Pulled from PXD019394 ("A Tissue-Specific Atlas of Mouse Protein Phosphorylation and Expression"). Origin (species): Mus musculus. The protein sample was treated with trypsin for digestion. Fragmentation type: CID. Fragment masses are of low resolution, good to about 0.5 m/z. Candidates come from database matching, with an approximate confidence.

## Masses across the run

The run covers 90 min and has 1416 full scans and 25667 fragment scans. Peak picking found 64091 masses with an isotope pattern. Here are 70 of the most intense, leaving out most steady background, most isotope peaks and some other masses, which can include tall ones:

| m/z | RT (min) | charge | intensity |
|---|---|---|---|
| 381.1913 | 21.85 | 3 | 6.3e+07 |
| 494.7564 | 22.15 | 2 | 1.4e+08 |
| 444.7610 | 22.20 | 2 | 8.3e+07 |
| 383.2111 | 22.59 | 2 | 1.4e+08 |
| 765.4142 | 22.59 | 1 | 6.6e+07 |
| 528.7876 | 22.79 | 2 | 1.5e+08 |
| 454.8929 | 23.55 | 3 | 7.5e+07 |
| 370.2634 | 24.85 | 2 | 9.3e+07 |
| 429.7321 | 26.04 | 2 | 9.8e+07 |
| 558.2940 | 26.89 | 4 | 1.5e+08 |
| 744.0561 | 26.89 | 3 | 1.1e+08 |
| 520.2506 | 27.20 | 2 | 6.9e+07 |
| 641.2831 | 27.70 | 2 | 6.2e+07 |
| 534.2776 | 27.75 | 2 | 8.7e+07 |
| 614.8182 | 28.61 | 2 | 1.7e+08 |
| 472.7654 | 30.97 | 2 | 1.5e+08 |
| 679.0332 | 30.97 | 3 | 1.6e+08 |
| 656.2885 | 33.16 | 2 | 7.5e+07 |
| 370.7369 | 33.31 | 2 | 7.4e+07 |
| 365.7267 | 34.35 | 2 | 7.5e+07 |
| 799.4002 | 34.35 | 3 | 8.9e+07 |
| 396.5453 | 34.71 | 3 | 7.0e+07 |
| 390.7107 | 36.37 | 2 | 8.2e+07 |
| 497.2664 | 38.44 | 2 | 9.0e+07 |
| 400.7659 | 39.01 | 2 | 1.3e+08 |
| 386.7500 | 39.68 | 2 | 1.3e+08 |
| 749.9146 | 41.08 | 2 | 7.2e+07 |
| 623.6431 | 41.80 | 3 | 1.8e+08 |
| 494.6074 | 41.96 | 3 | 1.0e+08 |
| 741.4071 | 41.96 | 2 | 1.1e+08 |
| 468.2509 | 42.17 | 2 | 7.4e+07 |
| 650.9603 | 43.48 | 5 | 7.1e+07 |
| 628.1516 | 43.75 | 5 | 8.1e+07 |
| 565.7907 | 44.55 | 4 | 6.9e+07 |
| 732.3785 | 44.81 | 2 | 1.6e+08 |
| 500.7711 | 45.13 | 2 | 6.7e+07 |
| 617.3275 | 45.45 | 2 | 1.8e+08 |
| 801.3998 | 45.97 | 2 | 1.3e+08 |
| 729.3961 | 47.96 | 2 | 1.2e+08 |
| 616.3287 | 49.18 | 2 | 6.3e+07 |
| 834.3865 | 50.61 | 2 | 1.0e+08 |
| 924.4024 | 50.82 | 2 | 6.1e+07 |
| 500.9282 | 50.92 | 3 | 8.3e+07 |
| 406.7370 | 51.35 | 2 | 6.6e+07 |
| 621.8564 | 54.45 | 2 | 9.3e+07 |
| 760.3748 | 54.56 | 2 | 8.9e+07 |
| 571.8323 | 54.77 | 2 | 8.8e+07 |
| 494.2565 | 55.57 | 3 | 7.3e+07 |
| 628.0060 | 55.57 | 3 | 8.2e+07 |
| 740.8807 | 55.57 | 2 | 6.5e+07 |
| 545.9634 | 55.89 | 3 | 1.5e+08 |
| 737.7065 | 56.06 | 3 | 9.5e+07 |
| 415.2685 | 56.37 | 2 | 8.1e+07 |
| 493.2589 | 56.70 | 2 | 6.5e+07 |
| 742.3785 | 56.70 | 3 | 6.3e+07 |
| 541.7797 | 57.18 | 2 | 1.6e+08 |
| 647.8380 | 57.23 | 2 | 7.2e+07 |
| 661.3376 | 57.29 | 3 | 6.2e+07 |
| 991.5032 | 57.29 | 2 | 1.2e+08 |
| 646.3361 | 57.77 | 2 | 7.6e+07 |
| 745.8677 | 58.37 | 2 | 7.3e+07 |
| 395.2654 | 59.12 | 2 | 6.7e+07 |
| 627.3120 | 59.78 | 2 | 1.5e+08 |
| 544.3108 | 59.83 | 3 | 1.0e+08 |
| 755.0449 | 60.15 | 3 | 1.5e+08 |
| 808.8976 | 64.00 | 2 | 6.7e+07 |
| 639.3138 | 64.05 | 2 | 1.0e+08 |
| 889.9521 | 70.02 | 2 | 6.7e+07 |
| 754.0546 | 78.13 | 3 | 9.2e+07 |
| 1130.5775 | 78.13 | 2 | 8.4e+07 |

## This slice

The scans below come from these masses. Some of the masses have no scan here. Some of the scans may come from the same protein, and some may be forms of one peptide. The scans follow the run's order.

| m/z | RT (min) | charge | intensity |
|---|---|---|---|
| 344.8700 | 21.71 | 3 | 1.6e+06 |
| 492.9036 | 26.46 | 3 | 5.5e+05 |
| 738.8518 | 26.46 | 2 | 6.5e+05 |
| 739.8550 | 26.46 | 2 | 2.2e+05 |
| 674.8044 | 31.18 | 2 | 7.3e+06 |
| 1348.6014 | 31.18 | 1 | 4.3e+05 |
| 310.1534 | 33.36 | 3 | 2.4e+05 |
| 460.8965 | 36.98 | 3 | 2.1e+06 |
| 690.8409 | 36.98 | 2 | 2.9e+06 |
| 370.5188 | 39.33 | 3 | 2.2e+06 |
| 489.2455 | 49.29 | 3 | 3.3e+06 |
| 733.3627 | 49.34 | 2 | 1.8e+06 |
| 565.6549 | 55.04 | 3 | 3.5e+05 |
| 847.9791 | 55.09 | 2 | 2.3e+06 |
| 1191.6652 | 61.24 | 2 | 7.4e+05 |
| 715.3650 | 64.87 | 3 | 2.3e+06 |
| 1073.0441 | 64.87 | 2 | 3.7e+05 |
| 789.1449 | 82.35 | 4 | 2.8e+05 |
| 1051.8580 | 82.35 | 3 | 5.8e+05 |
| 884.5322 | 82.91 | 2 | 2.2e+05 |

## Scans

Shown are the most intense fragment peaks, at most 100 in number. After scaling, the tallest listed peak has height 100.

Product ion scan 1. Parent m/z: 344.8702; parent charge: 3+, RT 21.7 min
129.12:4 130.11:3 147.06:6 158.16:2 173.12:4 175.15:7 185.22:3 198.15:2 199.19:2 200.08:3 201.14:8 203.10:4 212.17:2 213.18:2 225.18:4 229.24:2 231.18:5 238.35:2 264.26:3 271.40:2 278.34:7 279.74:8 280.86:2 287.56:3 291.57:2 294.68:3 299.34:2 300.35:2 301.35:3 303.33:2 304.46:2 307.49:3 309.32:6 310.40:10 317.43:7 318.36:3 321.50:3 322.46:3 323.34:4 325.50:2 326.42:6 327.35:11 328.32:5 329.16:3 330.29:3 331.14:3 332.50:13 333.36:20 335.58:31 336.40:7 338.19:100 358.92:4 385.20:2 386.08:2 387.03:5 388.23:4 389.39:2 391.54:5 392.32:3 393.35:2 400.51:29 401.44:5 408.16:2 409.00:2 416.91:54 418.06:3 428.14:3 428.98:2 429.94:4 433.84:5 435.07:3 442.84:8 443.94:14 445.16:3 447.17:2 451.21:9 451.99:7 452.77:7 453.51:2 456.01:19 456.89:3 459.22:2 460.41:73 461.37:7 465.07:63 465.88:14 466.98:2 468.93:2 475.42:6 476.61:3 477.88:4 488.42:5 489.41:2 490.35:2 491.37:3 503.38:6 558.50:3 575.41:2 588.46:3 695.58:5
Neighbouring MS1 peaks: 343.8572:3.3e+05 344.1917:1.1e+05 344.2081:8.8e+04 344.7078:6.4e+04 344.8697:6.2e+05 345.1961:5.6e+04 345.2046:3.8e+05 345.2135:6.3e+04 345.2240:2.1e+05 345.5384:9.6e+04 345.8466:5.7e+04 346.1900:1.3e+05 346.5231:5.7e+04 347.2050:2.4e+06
Assigned peaks: 147.06 y1 +K | 279.74 y5++ | 416.91 y7++ +HH | 460.41 y8++ +S | 201.14 b2 +LS | 338.19 b3 +H | 443.94 b8++ | 451.21 y8-H2O++ | 310.40 a3
Top hit: LSHHLQGLK 99%

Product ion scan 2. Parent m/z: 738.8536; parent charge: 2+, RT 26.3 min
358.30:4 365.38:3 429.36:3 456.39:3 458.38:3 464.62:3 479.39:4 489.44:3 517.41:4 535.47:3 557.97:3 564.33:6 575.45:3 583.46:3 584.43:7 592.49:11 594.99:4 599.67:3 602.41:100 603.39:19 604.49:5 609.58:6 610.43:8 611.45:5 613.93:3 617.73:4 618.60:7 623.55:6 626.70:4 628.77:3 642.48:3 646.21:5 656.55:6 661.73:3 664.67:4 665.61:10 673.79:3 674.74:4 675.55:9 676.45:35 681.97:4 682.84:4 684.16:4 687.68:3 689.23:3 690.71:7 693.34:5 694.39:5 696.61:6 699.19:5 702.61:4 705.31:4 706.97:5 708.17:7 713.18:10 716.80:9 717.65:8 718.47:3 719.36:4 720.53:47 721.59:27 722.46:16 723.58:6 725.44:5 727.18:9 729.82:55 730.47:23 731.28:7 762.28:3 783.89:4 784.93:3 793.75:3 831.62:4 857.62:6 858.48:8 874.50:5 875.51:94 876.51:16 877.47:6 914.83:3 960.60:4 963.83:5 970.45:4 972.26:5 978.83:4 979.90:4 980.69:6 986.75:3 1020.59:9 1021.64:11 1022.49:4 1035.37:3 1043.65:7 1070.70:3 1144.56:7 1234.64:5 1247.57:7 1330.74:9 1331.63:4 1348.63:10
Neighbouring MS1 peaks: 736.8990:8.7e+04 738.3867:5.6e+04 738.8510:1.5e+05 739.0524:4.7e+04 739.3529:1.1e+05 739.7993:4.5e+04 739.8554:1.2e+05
Assigned peaks: 602.41 y5 | 831.62 y7 +ND | 960.60 y8 +E | 1247.57 y11 +TGE | 1348.63 y12 +T | 517.41 b5 | 875.51 b8 +END | 1043.65 b10 +PA | 1144.56 b11 +T | 1330.74 b12 +W | 584.43 y5-H2O | 858.48 b8-NH3 | 489.44 a5 | 729.82 precursor-H2O++ | 603.39 y5 iso1 | 876.51 b8 iso1
Top hit: KTTGEENDPATWK 99%

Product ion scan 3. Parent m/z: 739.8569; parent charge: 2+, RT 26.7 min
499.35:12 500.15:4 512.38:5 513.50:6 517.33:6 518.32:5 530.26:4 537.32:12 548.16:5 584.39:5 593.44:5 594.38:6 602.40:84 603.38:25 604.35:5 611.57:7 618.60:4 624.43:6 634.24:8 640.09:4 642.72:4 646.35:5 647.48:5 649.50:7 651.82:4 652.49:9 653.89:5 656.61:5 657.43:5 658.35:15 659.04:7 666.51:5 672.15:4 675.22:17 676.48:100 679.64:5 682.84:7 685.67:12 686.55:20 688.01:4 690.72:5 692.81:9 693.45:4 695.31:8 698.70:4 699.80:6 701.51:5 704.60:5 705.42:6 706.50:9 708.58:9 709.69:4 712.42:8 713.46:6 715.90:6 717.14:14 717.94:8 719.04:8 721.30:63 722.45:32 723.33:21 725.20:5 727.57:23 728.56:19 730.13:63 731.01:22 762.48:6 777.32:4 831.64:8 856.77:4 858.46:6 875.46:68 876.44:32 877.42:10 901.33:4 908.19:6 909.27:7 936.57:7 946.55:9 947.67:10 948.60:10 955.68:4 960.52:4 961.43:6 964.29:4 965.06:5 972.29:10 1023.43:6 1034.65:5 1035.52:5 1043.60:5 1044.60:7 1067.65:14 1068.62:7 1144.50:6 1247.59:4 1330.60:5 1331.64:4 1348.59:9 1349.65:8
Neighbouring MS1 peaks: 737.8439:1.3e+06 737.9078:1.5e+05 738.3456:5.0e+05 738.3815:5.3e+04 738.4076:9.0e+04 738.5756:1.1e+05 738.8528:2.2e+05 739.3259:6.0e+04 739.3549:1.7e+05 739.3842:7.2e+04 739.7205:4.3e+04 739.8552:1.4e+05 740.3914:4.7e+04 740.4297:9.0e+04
Assigned peaks: 602.40 y5 | 717.14 y6 +D | 960.52 y8 +EN | 1247.59 y11 +TGE | 1348.59 y12 +T | 517.33 b5 | 646.35 b6 +E | 875.46 b8 +ND | 972.29 b9 +P | 1144.50 b11 +AT | 499.35 b5-H2O | 730.13 precursor-H2O++ | 603.38 y5 iso1 | 717.94 y6 iso1 | 876.44 b8 iso1 | 1349.65 y12 iso1
Top hit: KTTGEENDPATWK selected as M+2 99%

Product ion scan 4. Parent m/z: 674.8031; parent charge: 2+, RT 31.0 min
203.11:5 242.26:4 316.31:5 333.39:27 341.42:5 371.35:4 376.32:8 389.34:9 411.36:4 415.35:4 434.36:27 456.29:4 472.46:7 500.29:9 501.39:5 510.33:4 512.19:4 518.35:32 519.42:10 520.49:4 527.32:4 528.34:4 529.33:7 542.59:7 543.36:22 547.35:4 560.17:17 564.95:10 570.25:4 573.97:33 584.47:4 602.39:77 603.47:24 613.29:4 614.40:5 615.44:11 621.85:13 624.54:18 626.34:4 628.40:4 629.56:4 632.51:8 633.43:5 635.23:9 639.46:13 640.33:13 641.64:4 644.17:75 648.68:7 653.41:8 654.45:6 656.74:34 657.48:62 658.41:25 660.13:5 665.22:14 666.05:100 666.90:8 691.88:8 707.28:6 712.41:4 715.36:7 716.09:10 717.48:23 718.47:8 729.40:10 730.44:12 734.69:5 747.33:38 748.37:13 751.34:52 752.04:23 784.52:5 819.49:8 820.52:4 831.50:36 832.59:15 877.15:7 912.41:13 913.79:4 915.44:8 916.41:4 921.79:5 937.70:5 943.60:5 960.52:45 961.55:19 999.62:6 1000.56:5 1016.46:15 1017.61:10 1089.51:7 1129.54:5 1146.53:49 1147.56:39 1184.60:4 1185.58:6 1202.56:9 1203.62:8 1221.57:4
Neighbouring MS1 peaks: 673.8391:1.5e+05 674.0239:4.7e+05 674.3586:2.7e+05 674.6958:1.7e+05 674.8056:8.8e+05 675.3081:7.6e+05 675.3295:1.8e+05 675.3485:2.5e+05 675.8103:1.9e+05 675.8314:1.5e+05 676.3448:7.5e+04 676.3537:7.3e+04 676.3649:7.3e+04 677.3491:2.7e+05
Against scan 2, this peptide measures about 128.10 Da lighter. The peaks in common include scan 2's y5, y7 and y8. Moved by the same mass: scan 2's b5 to 389.34 (b4 here), b8 to 747.33 (b7 here), b10 to 915.44 (b9 here), b11 to 1016.46 (b10 here), b12 to 1202.56 (b11 here).
Assigned peaks: 333.39 y2 +WK | 434.36 y3 +T | 602.39 y5 +PA | 717.48 y6 +D | 831.50 y7 +N | 960.52 y8 +E | 1089.51 y9 +E | 1146.53 y10 +G | 573.97 y10++ | 624.54 y11++ +T | 203.11 b2 +TT | 389.34 b4 +GE | 518.35 b5 +E | 747.33 b7 +ND | 915.44 b9 +PA | 1016.46 b10 +T | 1202.56 b11 +W | 316.31 y2-NH3 | 584.47 y5-H2O | 1129.54 y10-NH3 | 564.95 y10-H2O++ | 242.26 b3-H2O | 371.35 b4-H2O | 500.29 b5-H2O | 614.40 b6-H2O | 729.40 b7-H2O | 1184.60 b11-H2O | 1185.58 b11-NH3 | 615.44 y11-H2O++ or b6-NH3 | 666.05 precursor-H2O++ | 519.42 b5 iso1 | 603.47 y5 iso1 | 718.47 y6 iso1 | 748.37 b7 iso1 | 832.59 y7 iso1 | 916.41 b9 iso1 | 961.55 y8 iso1 | 1017.61 b10 iso1 | 1147.56 y10 iso1 | 1203.62 b11 iso1
Top hit: TTGEENDPATWK 99%

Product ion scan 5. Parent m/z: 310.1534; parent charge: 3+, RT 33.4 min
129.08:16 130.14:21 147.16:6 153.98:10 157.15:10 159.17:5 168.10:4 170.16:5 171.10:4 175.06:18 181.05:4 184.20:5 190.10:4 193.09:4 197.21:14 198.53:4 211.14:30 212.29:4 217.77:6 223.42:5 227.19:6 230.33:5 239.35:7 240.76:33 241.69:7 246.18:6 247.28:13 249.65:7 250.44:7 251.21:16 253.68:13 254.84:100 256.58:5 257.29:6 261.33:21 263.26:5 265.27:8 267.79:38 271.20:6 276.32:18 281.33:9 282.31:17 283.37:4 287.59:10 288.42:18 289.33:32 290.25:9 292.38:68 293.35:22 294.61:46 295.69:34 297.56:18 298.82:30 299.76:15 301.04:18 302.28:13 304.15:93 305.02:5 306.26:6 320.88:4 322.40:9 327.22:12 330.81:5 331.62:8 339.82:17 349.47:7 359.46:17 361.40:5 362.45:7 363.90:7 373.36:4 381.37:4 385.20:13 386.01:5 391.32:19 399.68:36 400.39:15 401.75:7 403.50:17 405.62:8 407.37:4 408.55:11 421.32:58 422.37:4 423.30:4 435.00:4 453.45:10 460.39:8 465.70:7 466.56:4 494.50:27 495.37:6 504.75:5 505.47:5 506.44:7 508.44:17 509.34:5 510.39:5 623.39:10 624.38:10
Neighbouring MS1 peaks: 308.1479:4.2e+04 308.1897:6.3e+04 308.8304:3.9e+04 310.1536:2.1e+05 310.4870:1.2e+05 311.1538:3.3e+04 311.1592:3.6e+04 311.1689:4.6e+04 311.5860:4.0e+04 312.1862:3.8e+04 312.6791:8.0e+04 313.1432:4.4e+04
Assigned peaks: 175.06 y1 +R | 421.32 y3 +DM | 211.14 y3++ | 339.82 y5++ +AW | 251.21 b2 +IH | 254.84 b4++ +AW | 623.39 b5 +D | 157.15 y1-H2O | 159.17 imm(W) | 422.37 y3 iso1
Top hit: IHAWDMR 95%

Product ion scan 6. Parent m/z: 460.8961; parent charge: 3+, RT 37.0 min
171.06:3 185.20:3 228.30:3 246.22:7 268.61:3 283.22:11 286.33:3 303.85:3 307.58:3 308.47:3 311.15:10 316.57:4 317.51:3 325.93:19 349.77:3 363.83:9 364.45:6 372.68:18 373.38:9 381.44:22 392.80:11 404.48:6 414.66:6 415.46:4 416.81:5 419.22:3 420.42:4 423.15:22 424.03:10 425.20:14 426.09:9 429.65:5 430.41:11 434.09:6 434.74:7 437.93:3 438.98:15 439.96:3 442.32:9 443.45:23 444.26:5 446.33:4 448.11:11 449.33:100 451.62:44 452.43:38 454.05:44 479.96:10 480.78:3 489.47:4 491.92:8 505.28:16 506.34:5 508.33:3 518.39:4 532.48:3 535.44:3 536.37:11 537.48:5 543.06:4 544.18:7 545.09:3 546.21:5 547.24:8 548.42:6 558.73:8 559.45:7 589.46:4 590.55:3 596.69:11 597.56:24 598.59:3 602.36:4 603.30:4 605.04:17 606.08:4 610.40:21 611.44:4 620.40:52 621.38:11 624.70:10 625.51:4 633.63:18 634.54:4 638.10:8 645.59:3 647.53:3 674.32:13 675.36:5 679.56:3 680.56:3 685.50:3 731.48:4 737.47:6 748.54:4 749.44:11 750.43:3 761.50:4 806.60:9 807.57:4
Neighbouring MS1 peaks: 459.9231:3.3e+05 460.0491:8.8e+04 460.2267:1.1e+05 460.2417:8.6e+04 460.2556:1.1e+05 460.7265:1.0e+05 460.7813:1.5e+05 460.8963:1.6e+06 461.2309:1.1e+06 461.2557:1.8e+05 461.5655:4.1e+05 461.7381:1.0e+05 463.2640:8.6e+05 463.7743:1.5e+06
Assigned peaks: 505.28 y4 | 620.40 y5 +D | 479.96 y8++ +LPQ | 605.04 y10++ +LH | 633.63 y11++ +G | 286.33 b3 +N[+0.9840]GL | 536.37 b5 +HL | 761.50 b7 +PQ | 381.44 b7++ | 438.98 b8++ +D | 423.15 b4 or y7++ | 506.34 y4 iso1 | 537.48 b5 iso1 | 621.38 y5 iso1
Top hit: N[+0.9840]GLHLPQDTQEK 95%

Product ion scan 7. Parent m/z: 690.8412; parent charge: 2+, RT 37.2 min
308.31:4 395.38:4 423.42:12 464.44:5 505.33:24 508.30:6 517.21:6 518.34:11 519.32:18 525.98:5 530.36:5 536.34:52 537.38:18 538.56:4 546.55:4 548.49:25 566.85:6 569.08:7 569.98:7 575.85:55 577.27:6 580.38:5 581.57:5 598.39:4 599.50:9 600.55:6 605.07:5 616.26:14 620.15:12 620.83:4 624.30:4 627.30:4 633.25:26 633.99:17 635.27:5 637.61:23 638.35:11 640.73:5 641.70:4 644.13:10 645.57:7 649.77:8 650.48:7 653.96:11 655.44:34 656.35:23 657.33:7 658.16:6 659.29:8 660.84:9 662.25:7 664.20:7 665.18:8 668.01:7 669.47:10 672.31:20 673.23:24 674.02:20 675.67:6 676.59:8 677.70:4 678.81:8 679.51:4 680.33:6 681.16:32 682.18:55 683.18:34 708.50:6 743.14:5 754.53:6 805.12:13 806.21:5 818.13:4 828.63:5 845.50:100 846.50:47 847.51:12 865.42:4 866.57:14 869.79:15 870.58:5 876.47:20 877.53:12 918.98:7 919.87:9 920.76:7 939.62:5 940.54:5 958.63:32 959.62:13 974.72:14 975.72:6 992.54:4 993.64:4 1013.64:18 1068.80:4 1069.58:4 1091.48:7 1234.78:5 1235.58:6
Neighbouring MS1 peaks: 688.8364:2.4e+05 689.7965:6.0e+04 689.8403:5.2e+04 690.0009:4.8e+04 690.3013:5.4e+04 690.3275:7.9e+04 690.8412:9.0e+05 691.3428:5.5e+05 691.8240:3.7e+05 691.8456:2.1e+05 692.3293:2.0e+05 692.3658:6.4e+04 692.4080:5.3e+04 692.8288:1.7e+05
Assigned peaks: 505.33 y4 | 845.50 y7 +PQD | 958.63 y8 +L | 548.49 y9++ +H | 536.34 b5 | 876.47 b8 +PQD | 940.54 y8-H2O | 518.34 b5-H2O | 519.32 b5-NH3 | 508.30 a5 | 423.42 y7++ or b4 | 633.25 b6 or y11++ | 682.18 precursor-H2O++ | 537.38 b5 iso1 | 846.50 y7 iso1 | 877.53 b8 iso1 | 959.62 y8 iso1
Top hit: N[+0.9840]GLHLPQDTQEK 65%

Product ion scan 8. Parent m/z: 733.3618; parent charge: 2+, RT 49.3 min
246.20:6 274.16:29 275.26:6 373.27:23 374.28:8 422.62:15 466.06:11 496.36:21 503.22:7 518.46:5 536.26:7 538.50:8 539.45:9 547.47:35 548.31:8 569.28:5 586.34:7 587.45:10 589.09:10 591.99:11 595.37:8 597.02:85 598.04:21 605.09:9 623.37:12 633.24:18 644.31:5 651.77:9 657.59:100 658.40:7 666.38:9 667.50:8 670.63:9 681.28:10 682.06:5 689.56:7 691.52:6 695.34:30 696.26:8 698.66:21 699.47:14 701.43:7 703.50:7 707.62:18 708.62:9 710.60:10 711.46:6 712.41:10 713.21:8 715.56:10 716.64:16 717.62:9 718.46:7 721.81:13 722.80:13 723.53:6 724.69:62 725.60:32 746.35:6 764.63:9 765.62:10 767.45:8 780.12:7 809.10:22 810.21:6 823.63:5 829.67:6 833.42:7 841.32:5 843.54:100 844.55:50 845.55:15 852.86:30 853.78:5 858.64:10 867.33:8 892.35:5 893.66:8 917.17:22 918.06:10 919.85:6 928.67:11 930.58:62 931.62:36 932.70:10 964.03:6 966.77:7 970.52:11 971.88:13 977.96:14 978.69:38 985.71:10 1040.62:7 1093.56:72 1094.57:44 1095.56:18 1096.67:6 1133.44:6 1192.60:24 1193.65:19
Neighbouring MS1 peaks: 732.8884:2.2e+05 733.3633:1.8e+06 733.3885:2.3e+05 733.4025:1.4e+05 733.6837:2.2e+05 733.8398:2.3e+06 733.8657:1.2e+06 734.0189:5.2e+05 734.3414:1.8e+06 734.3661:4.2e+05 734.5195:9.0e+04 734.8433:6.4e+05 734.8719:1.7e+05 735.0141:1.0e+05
Assigned peaks: 496.36 y4 | 633.24 y5 +H | 843.54 y7 +PL | 930.58 y8 +S | 466.06 y8++ | 1093.56 y9 +Y | 547.47 y9++ | 1192.60 y10 +V | 597.02 y10++ | 274.16 b2 +SW | 373.27 b3 +V | 536.26 b4 +Y | 623.37 b5 +S | 833.42 b7 +PL | 970.52 b8 +H | 518.46 b4-H2O | 595.37 a5 | 724.69 precursor-H2O++ | 374.28 b3 iso1 | 844.55 y7 iso1 | 931.62 y8 iso1 | 1094.57 y9 iso1 | 1193.65 y10 iso1
Top hit: SWVYSPLHYSAR 99%

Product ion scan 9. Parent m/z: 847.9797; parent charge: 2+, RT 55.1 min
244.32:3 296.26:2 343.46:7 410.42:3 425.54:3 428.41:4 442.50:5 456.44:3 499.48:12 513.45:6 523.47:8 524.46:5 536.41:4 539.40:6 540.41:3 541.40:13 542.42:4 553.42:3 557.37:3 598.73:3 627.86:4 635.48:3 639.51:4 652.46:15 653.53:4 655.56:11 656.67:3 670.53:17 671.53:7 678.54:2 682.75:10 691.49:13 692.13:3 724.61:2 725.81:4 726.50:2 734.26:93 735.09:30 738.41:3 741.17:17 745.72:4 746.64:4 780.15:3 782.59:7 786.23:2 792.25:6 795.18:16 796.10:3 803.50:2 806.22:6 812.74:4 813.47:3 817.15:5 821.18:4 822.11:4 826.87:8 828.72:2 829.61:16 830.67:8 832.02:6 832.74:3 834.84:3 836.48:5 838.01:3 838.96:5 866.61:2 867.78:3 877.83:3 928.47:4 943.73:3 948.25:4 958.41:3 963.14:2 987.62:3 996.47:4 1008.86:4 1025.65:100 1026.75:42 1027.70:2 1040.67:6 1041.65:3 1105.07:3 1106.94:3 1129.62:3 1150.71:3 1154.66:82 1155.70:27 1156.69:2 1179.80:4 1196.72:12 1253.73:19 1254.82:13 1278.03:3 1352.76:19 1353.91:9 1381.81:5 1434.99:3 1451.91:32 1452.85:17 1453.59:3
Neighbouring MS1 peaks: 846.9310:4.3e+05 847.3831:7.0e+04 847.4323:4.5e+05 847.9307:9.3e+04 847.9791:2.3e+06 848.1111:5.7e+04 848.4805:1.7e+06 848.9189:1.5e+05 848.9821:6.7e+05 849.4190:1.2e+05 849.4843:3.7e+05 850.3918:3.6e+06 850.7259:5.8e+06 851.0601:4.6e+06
Assigned peaks: 244.32 y2 +PK | 499.48 y5 +GVV | 655.56 y7 +GV | 829.61 y8 +C[+71.0371] | 1025.65 y10 +PV | 1154.66 y11 +E | 1381.81 y13 +QV | 691.49 y13++ | 741.17 y14++ +V | 541.40 b5 | 670.53 b6 +E | 866.61 b8 +PV | 1040.67 b9 +C[+71.0371] | 1196.72 b11 +GV | 1352.76 b13 +GV | 1451.91 b14 +V | 296.26 b3-H2O | 523.47 b5-H2O | 652.46 b6-H2O | 1253.73 y12 or b12 | 542.42 b5 iso1 | 656.67 y7 iso1 | 671.53 b6 iso1 | 830.67 y8 iso1 | 1026.75 y10 iso1 | 1041.65 b9 iso1 | 1155.70 y11 iso1 | 1353.91 b13 iso1 | 1452.85 b14 iso1
Top hit: ITVQVEPVC[+71.0371]GVGVVPK 90%

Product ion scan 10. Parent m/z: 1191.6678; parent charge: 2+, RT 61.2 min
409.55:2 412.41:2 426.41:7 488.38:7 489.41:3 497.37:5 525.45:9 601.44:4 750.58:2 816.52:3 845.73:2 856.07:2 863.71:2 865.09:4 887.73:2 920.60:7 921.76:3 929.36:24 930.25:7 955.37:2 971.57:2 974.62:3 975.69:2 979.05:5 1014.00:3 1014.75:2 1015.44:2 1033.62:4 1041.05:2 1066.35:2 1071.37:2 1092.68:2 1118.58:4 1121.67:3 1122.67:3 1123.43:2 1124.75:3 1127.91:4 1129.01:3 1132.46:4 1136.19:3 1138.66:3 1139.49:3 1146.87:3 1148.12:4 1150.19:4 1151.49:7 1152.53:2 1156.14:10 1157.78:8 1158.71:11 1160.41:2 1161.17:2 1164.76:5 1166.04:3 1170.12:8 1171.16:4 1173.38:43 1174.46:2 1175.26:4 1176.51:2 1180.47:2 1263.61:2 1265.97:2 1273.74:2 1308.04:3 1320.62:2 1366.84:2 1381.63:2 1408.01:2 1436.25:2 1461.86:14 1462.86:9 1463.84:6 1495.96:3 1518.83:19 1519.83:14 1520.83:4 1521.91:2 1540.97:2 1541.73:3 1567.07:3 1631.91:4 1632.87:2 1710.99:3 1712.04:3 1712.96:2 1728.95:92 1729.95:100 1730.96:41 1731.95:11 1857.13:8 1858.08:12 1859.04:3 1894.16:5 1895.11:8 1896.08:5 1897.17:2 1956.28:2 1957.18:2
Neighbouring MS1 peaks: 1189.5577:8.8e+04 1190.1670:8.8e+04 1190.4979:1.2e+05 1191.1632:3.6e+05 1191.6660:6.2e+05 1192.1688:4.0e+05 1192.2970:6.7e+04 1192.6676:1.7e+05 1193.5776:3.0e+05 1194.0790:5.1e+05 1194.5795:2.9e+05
Assigned peaks: 488.38 y4 | 601.44 y5 +I | 816.52 y7 +SQ | 974.62 y9 +SA | 1121.67 y10 +F | 1461.86 y14 | 1518.83 y15 +G | 1631.91 y16 +L | 1728.95 y17 +P | 865.09 y17++ | 1857.13 y18 +K | 929.36 y18++ | 426.41 b5 | 525.45 b6 +V | 750.58 b8 +KP | 863.71 b9 +L | 920.60 b10 +G | 1408.01 b15 | 1894.16 b20 | 1710.99 y17-H2O | 845.73 b9-H2O | 497.37 a6 | 921.76 b10 iso1 | 975.69 y9 iso1 | 1122.67 y10 iso1 | 1462.86 y14 iso1 | 1519.83 y15 iso1 | 1632.87 y16 iso1 | 1729.95 y17 iso1 | 1858.08 y18 iso1
Top hit: GALLAVKPLGPTAAFSASQIPSER selected as M+1 99%

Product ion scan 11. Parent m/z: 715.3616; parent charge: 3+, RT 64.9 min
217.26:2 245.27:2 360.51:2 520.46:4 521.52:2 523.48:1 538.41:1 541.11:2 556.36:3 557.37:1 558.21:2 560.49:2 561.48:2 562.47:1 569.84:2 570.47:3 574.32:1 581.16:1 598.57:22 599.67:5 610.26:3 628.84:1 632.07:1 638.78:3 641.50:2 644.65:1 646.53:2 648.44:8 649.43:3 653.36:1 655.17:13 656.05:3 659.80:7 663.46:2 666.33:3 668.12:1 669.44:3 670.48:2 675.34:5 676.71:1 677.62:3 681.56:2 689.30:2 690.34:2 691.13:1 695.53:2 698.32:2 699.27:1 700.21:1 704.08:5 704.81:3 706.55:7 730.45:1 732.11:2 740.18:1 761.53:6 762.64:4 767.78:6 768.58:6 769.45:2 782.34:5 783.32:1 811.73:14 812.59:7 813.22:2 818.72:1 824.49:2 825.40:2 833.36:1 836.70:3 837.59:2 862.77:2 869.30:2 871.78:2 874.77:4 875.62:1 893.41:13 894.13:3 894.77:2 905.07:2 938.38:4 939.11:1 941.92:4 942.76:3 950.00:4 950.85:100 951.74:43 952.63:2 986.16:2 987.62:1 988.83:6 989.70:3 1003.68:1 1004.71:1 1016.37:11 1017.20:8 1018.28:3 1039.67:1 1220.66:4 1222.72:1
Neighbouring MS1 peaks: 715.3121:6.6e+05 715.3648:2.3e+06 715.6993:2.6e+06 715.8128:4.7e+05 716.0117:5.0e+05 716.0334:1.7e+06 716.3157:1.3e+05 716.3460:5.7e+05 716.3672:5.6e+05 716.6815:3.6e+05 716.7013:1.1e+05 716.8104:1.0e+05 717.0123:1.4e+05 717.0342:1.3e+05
Assigned peaks: 675.34 y5 | 598.57 y10++ | 655.17 y11++ +L | 811.73 y14++ +SLL | 893.41 y15++ +Y | 950.85 y16++ +D | 1016.37 y17++ +M | 245.27 b2 +IM | 610.26 b5 +DYS
Top hit: IMDYSLLLGVHNIDQQER 99%

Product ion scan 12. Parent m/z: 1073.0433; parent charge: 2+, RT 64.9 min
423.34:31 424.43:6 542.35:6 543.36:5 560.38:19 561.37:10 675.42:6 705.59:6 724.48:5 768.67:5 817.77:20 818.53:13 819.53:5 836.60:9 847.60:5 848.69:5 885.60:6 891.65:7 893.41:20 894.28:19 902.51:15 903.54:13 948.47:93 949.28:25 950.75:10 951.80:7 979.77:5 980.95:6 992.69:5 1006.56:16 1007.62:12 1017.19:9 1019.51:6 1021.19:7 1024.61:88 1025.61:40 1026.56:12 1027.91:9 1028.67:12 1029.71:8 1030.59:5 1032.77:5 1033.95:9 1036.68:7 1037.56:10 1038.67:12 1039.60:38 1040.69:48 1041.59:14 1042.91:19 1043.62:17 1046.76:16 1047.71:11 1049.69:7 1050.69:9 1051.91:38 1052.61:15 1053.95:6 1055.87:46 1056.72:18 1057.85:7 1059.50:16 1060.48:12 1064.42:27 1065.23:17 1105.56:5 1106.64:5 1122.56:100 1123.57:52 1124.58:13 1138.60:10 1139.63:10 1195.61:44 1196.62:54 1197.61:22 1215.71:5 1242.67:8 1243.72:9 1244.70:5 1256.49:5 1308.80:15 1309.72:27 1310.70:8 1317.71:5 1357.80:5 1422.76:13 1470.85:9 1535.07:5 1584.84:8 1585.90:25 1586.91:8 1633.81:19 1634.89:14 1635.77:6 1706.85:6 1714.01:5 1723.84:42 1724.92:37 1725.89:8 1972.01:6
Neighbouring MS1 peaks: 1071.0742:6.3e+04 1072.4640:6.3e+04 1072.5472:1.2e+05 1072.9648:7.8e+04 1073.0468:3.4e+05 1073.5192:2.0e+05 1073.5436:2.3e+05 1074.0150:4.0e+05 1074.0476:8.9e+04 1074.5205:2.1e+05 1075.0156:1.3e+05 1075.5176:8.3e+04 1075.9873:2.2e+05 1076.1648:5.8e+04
Assigned peaks: 560.38 y4 | 675.42 y5 +D | 1040.69 y8 +HN[+0.9840]I | 1139.63 y9 +V | 1196.62 y10 +G | 1309.72 y11 +L | 1422.76 y12 +L | 768.67 y13++ +L | 836.60 b7 | 1006.56 b9 +LG | 1105.56 b10 +V | 1242.67 b11 +H | 1357.80 b12 +N[+0.9840] | 1470.85 b13 +I | 1585.90 b14 +D | 1714.01 b15 +Q | 542.35 y4-H2O | 1122.56 y9-NH3 | 1064.42 precursor-H2O++ | 1007.62 b9 iso1 | 1041.59 y8 iso1 | 1123.57 y9-NH3 iso1 | 1197.61 y10 iso1 | 1310.70 y11 iso1 | 1586.91 b14 iso1
Top hit: IMDYSLLLGVHN[+0.9840]IDQQER 90%

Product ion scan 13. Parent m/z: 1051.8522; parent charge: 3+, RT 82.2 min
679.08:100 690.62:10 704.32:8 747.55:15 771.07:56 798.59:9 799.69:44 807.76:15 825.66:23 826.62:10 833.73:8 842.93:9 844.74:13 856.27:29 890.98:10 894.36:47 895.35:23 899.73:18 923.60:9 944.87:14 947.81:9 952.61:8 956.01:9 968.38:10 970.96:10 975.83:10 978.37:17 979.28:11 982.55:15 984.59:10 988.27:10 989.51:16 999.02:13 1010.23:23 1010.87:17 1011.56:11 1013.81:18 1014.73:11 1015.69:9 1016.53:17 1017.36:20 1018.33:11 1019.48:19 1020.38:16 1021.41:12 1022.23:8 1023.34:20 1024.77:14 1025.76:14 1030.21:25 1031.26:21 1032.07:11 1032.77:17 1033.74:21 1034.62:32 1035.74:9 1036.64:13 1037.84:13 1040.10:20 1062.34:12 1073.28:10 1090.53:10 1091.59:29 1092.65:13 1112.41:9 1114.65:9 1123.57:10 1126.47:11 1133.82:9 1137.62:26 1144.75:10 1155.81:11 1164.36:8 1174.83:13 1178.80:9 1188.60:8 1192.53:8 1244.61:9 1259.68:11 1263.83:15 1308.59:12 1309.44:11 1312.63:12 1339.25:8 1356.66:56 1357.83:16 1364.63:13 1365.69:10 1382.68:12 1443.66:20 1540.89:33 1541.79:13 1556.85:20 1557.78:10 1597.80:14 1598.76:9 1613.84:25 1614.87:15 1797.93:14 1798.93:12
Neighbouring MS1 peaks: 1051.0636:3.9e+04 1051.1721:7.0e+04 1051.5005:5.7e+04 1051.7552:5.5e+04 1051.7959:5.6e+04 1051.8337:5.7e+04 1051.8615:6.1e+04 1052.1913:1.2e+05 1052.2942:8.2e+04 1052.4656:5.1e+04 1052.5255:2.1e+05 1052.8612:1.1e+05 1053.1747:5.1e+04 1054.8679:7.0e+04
Assigned peaks: 1091.59 y9 | 1259.68 y11 +PA | 1356.66 y12 +P | 679.08 y12++ | 1540.89 y14 +PS | 771.07 y14++ | 1597.80 y15 +G | 799.69 y15++ | 956.01 y18++ +AEL | 1164.36 y22++ | 1114.65 b10 | 1556.85 b14 | 1613.84 b15 +G | 807.76 b15++ | 1797.93 b17 +PS | 899.73 b17++ | 1308.59 b25++ | 856.27 y16++ or b16++ | 1443.66 y13 or b13 | 1092.65 y9 iso1 | 1357.83 y12 iso1 | 1541.79 y14 iso1 | 1557.78 b14 iso1 | 1598.76 y15 iso1 | 1614.87 b15 iso1 | 1798.93 b17 iso1
Top hit: GRLEEELSSLEAELGPSPPAPDVLEFTDR 99%

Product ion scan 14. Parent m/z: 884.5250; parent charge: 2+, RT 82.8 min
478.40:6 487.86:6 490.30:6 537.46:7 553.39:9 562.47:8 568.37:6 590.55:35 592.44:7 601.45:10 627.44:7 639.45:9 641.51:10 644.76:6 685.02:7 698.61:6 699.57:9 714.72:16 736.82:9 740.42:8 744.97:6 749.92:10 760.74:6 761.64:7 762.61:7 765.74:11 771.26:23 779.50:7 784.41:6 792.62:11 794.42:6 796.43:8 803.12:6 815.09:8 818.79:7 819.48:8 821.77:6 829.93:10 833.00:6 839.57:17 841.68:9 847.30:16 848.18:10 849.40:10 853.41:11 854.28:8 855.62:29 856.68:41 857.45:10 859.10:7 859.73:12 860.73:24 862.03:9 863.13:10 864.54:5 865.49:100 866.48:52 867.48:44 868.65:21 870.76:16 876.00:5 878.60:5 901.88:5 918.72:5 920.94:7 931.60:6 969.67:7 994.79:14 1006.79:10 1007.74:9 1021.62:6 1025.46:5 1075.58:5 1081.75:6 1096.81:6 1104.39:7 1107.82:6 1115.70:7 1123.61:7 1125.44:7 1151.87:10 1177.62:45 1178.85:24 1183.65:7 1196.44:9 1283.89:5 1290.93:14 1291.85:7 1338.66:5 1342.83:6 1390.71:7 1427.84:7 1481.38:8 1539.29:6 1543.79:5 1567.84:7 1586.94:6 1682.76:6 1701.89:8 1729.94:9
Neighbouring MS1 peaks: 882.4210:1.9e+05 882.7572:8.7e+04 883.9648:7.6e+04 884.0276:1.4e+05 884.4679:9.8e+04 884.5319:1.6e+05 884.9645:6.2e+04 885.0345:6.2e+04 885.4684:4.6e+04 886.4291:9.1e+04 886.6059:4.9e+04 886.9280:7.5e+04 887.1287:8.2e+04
Assigned peaks: 553.39 y4 | 779.50 y6 +IL | 1177.62 y10 | 1290.93 y11 +I | 1427.84 y12 +H | 714.72 y12++ | 771.26 y13++ +L | 590.55 b5 | 760.74 b7 +GI | 1342.83 b12 | 855.62 b8-H2O | 562.47 a5 | 1291.85 y11 iso1
Top hit: LLLHIGIIDILQSYR selected as M+1 99%

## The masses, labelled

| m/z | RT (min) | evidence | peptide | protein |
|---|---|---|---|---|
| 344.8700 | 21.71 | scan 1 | LSHHLQGLK | Vps51 |
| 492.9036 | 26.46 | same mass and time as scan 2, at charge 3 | KTTGEENDPATWK | Dnm1l |
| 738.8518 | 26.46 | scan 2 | KTTGEENDPATWK | Dnm1l |
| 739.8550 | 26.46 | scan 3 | KTTGEENDPATWK selected as M+2 | Dnm1l |
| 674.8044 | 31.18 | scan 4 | TTGEENDPATWK | Dnm1l |
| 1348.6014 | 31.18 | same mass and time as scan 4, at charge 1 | TTGEENDPATWK | Dnm1l |
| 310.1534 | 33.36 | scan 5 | IHAWDMR | Thop1 |
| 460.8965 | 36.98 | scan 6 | N[+0.9840]GLHLPQDTQEK | Thop1 |
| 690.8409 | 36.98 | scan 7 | N[+0.9840]GLHLPQDTQEK (uncertain) | Thop1, if the peptide is right |
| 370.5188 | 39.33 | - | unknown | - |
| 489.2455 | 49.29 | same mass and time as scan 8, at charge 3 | SWVYSPLHYSAR | Pip5k1c |
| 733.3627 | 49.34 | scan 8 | SWVYSPLHYSAR | Pip5k1c |
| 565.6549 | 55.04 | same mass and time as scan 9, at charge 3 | ITVQVEPVC[+71.0371]GVGVVPK | Pip5k1c |
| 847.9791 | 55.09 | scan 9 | ITVQVEPVC[+71.0371]GVGVVPK | Pip5k1c |
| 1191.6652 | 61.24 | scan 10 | GALLAVKPLGPTAAFSASQIPSER selected as M+1 | Pip5k1c |
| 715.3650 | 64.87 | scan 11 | IMDYSLLLGVHNIDQQER | Pip5k1c |
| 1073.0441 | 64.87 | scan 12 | IMDYSLLLGVHN[+0.9840]IDQQER | Pip5k1c |
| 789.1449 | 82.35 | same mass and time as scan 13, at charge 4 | GRLEEELSSLEAELGPSPPAPDVLEFTDR | Vps51 |
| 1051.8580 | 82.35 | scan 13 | GRLEEELSSLEAELGPSPPAPDVLEFTDR | Vps51 |
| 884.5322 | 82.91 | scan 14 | LLLHIGIIDILQSYR selected as M+1 | Pip5k1c |

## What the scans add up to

- Scans 1 and 13: 2 peptides of Vacuolar protein sorting-associated protein 51 homolog (Vps51, Q3UVL4). These scans cover residues 278-306 and 407-415 of its 782 residues.
- Scans 2, 3 and 4: 2 peptides of Isoform 6 of Dynamin-1-like protein (Dnm1l, Q8K1M6-6). These scans cover residues 77-89 of its 712 residues.
- Scans 5 and 6: 2 peptides of Thimet oligopeptidase (Thop1, Q8C1A5). These scans cover residues 152-163 and 332-338 of its 687 residues. Scan 7 may belong here too.
- Scans 8, 9, 10, 11, 12 and 14: 5 peptides of Phosphatidylinositol 4-phosphate 5-kinase type-1 gamma (Pip5k1c, O70161). These scans cover residues 314-331, 390-404, 460-483, 573-588 and 641-652 of its 661 residues.